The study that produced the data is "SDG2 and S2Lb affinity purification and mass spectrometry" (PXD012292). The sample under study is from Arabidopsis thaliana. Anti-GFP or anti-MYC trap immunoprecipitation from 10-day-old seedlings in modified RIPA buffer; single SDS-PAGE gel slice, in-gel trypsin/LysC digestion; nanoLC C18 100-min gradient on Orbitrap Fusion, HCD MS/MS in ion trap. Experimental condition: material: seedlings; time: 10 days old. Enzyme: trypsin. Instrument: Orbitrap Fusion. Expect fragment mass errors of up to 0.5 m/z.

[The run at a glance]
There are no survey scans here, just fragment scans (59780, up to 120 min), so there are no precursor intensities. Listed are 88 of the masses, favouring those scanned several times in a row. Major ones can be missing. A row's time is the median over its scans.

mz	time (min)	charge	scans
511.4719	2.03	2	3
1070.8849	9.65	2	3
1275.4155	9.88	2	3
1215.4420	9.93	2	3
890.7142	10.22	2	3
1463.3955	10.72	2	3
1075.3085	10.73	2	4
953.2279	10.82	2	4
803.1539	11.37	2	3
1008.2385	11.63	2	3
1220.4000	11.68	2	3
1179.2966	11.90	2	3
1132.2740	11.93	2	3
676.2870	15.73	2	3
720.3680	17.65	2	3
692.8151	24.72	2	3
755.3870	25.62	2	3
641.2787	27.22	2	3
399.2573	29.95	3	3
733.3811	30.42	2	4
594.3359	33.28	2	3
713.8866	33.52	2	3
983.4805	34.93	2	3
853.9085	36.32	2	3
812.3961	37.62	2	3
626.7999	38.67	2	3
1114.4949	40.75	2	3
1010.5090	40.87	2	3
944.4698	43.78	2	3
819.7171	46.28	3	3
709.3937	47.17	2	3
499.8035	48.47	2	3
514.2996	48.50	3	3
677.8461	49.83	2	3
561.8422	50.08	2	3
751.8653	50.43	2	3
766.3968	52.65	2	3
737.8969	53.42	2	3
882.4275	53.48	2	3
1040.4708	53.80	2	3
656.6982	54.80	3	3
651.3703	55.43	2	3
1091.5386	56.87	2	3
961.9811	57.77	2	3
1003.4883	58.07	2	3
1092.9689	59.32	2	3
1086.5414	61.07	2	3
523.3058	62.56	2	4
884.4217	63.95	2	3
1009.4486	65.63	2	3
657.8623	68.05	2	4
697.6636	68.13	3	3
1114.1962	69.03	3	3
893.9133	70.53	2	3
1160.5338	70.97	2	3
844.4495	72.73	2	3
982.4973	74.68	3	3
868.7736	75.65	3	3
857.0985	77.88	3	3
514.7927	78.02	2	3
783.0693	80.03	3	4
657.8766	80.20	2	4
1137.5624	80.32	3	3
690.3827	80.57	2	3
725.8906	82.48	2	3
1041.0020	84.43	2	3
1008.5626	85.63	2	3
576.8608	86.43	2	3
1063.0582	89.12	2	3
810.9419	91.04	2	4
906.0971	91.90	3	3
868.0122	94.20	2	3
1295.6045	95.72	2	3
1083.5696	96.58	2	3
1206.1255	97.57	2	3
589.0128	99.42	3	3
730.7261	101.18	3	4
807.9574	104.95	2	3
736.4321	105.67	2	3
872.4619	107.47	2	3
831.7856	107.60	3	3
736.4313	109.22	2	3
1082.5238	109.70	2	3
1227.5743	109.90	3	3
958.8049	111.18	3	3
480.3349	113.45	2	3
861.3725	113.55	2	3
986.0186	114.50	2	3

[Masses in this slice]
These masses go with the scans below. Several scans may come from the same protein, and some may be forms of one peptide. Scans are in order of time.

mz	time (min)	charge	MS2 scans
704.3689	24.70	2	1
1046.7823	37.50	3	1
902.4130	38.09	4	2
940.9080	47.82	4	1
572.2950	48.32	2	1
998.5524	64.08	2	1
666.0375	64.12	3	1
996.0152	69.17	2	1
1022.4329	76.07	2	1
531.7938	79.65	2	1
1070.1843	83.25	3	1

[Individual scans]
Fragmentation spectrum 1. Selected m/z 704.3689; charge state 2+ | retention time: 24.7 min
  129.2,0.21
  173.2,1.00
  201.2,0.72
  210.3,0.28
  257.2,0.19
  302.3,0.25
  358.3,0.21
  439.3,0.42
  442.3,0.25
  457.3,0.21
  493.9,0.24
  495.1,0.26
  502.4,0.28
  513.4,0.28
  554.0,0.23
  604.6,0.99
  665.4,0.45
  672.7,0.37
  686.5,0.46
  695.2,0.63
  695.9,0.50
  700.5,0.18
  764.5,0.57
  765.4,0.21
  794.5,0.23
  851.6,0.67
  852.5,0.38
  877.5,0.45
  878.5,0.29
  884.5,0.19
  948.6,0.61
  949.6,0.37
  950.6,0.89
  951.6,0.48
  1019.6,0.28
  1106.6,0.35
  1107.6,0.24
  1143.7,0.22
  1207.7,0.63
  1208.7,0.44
Putative peptide: TVTSAAIVYHM(ox)AK
Conf.: 99%
Explained peaks: 129.2 is y1-H2O, 173.2 is a2, 201.2 is b2, 302.3 is b3, 439.3 is y7++, 442.3 is b5-H2O, 502.4 is y4, 513.4 is b6-H2O or b10-H2O++, 554.0 is y10++, 604.6 is y11++, 665.4 is y5, 695.2 is precursor-H2O++, 764.5 is y6, 765.4 is y6 M+1, 877.5 is y7, 878.5 is y7 M+1, 948.6 is y8, 949.6 is y8 M+1, 1019.6 is y9, 1106.6 is y10, 1107.6 is y10 M+1, 1207.7 is y11, 1208.7 is y11 M+1

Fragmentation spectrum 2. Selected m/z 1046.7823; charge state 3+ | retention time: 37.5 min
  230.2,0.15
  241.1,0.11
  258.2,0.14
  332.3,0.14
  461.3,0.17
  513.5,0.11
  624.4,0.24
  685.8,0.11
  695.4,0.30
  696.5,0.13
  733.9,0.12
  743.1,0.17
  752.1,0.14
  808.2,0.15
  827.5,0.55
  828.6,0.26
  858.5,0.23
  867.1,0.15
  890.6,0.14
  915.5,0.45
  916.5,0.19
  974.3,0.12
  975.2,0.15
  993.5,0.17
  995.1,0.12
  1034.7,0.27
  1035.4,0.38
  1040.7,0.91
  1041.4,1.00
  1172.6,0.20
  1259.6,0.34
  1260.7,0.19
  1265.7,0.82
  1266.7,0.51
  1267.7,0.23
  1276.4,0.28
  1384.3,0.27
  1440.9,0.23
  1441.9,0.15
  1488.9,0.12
Putative peptide: QENSEGAQEHQYTFTQSEQGYAYENAK as its M+1 isotope
Conf.: 40%
Close rivals: QEN(deam)SEGAQEHQYTFTQSEQGYAYENAK - 20%; QENSEGAQ(deam)EHQYTFTQSEQGYAYENAK - 15%; QENSEGAQEHQ(deam)YTFTQSEQGYAYENAK - 5%
Explained peaks, assuming the first: 230.2 is a2, 241.1 is b2-NH3, 258.2 is b2, 332.3 is y3, 461.3 is y4, 624.4 is y5, 695.4 is y6, 696.5 is y6 M+1, 743.1 is b13-H2O++, 752.1 is b13++, 808.2 is y20+++, 827.5 is b8-NH3, 828.6 is b8-NH3 M+1, 858.5 is y7, 867.1 is b15-H2O++, 915.5 is y8, 916.5 is y8 M+1, 1040.7 is precursor-H2O+++, 1172.6 is y10, 1259.6 is y11, 1260.7 is y11 M+1, 1440.9 is y25++

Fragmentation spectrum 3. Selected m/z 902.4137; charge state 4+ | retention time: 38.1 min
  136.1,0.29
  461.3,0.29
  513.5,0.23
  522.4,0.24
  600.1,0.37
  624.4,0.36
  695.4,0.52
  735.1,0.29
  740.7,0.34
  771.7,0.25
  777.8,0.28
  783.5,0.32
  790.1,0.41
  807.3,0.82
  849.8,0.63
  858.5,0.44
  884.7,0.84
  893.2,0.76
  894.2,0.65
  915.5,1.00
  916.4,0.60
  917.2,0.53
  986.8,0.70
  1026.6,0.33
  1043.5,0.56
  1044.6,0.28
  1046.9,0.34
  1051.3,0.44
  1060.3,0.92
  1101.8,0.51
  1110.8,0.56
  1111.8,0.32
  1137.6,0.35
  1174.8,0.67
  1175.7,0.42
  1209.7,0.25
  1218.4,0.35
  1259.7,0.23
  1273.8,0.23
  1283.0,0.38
Putative peptide: EVLKQENSEGAQEHQYTFTQSEQGYAYENAK
Conf.: 90%
Explained peaks: 136.1 is Y immonium, 461.3 is y4, 513.5 is y9-H2O++, 522.4 is y9++, 624.4 is y5, 695.4 is y6, 735.1 is b19-H2O+++ or b19-NH3+++, 740.7 is b19+++, 777.8 is b20-H2O+++ or b20-NH3+++, 783.5 is b20+++, 858.5 is y7, 915.5 is y8, 916.4 is y8 M+1, 986.8 is b17++, 1043.5 is y9, 1044.6 is y9 M+1, 1046.9 is y27+++, 1060.3 is b18++, 1110.8 is b19++, 1174.8 is b20++, 1218.4 is b21++, 1259.7 is y11, 1273.8 is b22-H2O++, 1283.0 is b22++

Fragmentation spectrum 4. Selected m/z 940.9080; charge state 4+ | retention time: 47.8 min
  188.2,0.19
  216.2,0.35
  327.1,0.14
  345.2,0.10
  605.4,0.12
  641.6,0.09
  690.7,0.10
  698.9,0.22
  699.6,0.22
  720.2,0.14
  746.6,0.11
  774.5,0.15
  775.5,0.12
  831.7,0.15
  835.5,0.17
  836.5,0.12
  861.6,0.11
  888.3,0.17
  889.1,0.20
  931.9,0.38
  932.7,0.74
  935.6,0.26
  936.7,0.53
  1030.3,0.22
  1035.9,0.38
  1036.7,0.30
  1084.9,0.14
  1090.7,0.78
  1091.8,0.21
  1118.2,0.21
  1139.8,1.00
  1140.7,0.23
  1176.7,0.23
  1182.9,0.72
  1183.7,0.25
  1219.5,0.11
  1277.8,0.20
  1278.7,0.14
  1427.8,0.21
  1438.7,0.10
Putative peptide: NTEFYGDEHLGSTTNGNM(ox)VHTPATGNYDDSLETR as its M+1 isotope
Conf.: 55%
Close rivals: NTEFYGDEHLGSTTN(deam)GNM(ox)VHTPATGNYDDSLETR - 20%; NTEFYGDEH(ox)LGSTTNGNMVHTPATGNYDDSLETR as its M+1 isotope - 5%
Explained peaks, assuming the first: 188.2 is a2, 216.2 is b2, 327.1 is b3-H2O, 345.2 is b3, 605.4 is y5, 698.9 is y19+++, 720.2 is y6, 835.5 is y7, 935.6 is y26+++, 1035.9 is y29+++, 1277.8 is y24++, 1438.7 is y13

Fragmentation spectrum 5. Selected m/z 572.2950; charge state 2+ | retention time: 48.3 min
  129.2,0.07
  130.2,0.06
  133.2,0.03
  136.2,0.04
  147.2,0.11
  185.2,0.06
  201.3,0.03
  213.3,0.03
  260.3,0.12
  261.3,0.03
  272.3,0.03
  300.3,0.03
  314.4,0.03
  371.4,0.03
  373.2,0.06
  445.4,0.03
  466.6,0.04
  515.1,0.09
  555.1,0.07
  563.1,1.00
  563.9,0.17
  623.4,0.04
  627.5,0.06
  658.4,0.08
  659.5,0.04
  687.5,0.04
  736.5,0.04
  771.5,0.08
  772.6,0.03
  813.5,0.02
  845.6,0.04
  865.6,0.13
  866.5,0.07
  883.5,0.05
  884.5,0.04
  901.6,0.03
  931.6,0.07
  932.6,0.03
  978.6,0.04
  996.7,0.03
Putative peptide: DPC(cam)LNVNALK
Conf.: 99%
Explained peaks: 129.2 is y1-H2O, 147.2 is y1, 185.2 is a2, 213.3 is b2, 260.3 is y2, 314.4 is y3-NH3, 373.2 is b3, 445.4 is y4, 515.1 is y9++, 563.1 is precursor-H2O++, 658.4 is y6, 659.5 is y6 M+1, 771.5 is y7, 772.6 is y7 M+1, 813.5 is b7, 884.5 is b8, 931.6 is y8, 932.6 is y8 M+1

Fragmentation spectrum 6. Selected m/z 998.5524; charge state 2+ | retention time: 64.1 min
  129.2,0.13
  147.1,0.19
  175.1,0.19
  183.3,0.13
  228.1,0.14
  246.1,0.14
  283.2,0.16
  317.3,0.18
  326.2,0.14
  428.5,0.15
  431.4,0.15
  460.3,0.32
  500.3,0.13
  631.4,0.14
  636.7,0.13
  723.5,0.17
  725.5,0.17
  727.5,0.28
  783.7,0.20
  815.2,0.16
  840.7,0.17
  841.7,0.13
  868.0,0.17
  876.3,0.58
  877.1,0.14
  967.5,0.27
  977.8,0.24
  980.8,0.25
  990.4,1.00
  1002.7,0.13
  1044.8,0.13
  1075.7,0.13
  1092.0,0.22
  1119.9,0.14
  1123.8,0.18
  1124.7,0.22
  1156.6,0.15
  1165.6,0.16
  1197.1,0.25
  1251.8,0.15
Putative peptide: RFGVPGLPELNASQVNAVK
Conf.: 90%
Explained peaks: 129.2 is a1 or y1-H2O, 147.1 is y1, 246.1 is y2, 317.3 is y3, 431.4 is y4, 460.3 is b4, 727.5 is b7, 783.7 is b15++, 840.7 is b16++, 876.3 is b17++, 1251.8 is b12

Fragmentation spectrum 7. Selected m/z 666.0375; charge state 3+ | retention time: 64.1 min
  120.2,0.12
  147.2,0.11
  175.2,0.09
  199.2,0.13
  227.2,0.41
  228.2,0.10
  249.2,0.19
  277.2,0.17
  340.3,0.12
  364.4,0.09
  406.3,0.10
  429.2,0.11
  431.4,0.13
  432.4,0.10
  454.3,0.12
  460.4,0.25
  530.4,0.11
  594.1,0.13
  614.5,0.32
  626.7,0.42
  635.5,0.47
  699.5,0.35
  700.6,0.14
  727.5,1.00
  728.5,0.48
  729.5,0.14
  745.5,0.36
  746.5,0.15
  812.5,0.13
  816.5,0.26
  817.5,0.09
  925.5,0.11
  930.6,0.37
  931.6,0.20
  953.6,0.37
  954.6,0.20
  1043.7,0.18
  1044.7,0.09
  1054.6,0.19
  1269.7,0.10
The same neutral mass as scan 6, in a different charge state and at about the same time. The peaks in common include scan 6's b4, b7, y1 and y4.
Putative peptide: RFGVPGLPELNASQVNAVK
Conf.: 99%
Explained peaks: 120.2 is F immonium, 147.2 is y1, 364.4 is b7++, 431.4 is y4, 460.4 is b4, 530.4 is y5, 614.5 is b6, 626.7 is b12++, 635.5 is y12++, 699.5 is a7, 727.5 is b7, 728.5 is b7 M+1, 745.5 is y7, 746.5 is y7 M+1, 816.5 is y8, 817.5 is y8 M+1, 925.5 is b18++, 930.6 is y9, 931.6 is y9 M+1, 953.6 is b9, 954.6 is b9 M+1, 1043.7 is y10, 1044.7 is y10 M+1, 1269.7 is y12

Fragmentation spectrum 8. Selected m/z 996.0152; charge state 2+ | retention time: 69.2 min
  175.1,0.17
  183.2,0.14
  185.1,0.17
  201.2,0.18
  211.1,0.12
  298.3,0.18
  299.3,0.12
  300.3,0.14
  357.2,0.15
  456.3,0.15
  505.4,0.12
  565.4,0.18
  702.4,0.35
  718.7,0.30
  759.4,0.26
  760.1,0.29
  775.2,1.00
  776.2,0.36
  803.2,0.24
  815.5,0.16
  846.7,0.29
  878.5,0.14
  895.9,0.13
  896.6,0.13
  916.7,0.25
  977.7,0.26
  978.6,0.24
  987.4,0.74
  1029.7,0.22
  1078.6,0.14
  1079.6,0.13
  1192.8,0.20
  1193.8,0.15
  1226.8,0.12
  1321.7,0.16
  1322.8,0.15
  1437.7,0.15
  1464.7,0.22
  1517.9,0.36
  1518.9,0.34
Putative peptide: EAVSSPVEYLTLHYQVR
Conf.: 99%
Explained peaks: 175.1 is y1, 183.2 is b2-H2O, 201.2 is b2, 300.3 is b3, 456.3 is b5-H2O, 565.4 is y4, 702.4 is y5, 759.4 is y12++, 803.2 is y13++, 815.5 is y6, 846.7 is y14++, 916.7 is y7, 987.4 is precursor-H2O++, 1029.7 is y8, 1192.8 is y9, 1193.8 is y9 M+1, 1321.7 is y10, 1322.8 is y10 M+1, 1517.9 is y12, 1518.9 is y12 M+1

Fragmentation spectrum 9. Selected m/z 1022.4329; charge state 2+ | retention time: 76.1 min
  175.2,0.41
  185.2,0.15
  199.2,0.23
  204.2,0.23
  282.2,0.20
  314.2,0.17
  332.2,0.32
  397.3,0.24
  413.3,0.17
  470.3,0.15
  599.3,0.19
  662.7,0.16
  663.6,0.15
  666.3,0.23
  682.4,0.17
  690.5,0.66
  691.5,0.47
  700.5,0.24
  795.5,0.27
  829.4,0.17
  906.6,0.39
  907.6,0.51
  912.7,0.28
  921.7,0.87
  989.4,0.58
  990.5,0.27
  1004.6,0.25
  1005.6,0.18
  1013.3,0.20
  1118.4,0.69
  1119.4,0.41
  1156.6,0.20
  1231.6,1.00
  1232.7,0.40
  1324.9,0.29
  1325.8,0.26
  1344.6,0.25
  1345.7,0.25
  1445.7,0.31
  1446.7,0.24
Putative peptide: DSPLGETILEC(cam)YNC(cam)GC(cam)R
Conf.: 99%
Explained peaks: 175.2 is y1 or a2, 185.2 is b2-H2O, 282.2 is b3-H2O, 413.3 is b4, 470.3 is b5, 599.3 is b6, 666.3 is y5, 682.4 is b7-H2O, 700.5 is b7, 795.5 is b8-H2O, 829.4 is y6, 921.7 is y15++, 989.4 is y7, 990.5 is y7 M+1, 1013.3 is precursor-H2O++, 1118.4 is y8, 1119.4 is y8 M+1, 1231.6 is y9, 1232.7 is y9 M+1, 1344.6 is y10, 1345.7 is y10 M+1, 1445.7 is y11, 1446.7 is y11 M+1

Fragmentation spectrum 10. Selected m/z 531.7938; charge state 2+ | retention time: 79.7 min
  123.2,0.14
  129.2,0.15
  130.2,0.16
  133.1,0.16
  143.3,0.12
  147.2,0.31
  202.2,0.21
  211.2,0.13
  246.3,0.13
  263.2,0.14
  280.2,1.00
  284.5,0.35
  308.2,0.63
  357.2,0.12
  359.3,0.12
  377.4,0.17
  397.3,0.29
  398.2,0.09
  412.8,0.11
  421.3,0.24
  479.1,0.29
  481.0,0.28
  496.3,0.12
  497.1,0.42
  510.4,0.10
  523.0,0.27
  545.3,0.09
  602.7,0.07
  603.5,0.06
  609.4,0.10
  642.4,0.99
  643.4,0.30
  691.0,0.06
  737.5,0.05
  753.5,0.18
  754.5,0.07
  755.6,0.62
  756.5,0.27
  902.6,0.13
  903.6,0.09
Putative peptide: C(cam)FLPWLVK
Conf.: 99%
Explained peaks: 129.2 is y1-H2O, 130.2 is y1-NH3, 133.1 is a1, 147.2 is y1, 246.3 is y2, 280.2 is a2, 308.2 is b2, 359.3 is y3, 421.3 is b3, 523.0 is precursor-H2O++, 545.3 is y4, 642.4 is y5, 643.4 is y5 M+1, 737.5 is y6-H2O, 755.6 is y6, 756.5 is y6 M+1, 902.6 is y7, 903.6 is y7 M+1

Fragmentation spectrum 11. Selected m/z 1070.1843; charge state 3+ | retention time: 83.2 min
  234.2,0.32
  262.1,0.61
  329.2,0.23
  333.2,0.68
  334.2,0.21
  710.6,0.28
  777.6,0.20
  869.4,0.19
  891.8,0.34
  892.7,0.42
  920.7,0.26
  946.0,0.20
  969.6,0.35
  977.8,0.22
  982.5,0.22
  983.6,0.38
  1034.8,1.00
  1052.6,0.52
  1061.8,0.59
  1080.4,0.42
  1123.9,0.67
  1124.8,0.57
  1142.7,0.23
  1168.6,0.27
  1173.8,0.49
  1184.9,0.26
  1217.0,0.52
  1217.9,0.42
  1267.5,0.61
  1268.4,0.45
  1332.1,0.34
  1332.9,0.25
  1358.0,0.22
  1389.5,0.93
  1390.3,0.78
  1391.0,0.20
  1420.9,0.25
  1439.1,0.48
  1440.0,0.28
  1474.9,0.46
Putative peptide: NFAVDETSVSGYIYHQLLGHEVEAQM(ox)VR
Conf.: 90%
Explained peaks: 234.2 is a2, 262.1 is b2, 333.2 is b3, 1080.4 is y18++, 1123.9 is y19++, 1217.0 is y21++, 1267.5 is y22++, 1332.1 is y23++, 1389.5 is y24++, 1439.1 is y25++

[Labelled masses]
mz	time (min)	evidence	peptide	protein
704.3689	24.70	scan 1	TVTSAAIVYHM(ox)AK	UPF1
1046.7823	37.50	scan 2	QENSEGAQEHQYTFTQSEQGYAYENAK as its M+1 isotope (modification uncertain)	F15D2.27
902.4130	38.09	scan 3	EVLKQENSEGAQEHQYTFTQSEQGYAYENAK	F15D2.27
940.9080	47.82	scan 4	NTEFYGDEHLGSTTNGNM(ox)VHTPATGNYDDSLETR as its M+1 isotope (uncertain)	F15D2.27, if the peptide is right
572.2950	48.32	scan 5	DPC(cam)LNVNALK	UPF1
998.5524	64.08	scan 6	RFGVPGLPELNASQVNAVK	UPF1
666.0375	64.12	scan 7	RFGVPGLPELNASQVNAVK	UPF1
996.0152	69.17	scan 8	EAVSSPVEYLTLHYQVR	UPF1
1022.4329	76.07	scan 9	DSPLGETILEC(cam)YNC(cam)GC(cam)R	UPF1
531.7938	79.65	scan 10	C(cam)FLPWLVK	UPF1
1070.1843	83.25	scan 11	NFAVDETSVSGYIYHQLLGHEVEAQM(ox)VR	UPF1

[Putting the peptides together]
- Scans 1, 5, 6, 7, 8, 9, 10 and 11: 7 peptides of Regulator of nonsense transcripts 1 homolog (UPF1, Q9FJR0). These scans cover residues 192-208, 230-239, 256-263, 447-474, 480-498, 517-529 and 568-584 of its 1254 residues.
- Scans 2 and 3: 2 peptides of Uncharacterized protein F15D2.27 (F15D2.27, Q9C7R5). These scans cover residues 473-503 of its 858 residues. Scan 4 may belong here too.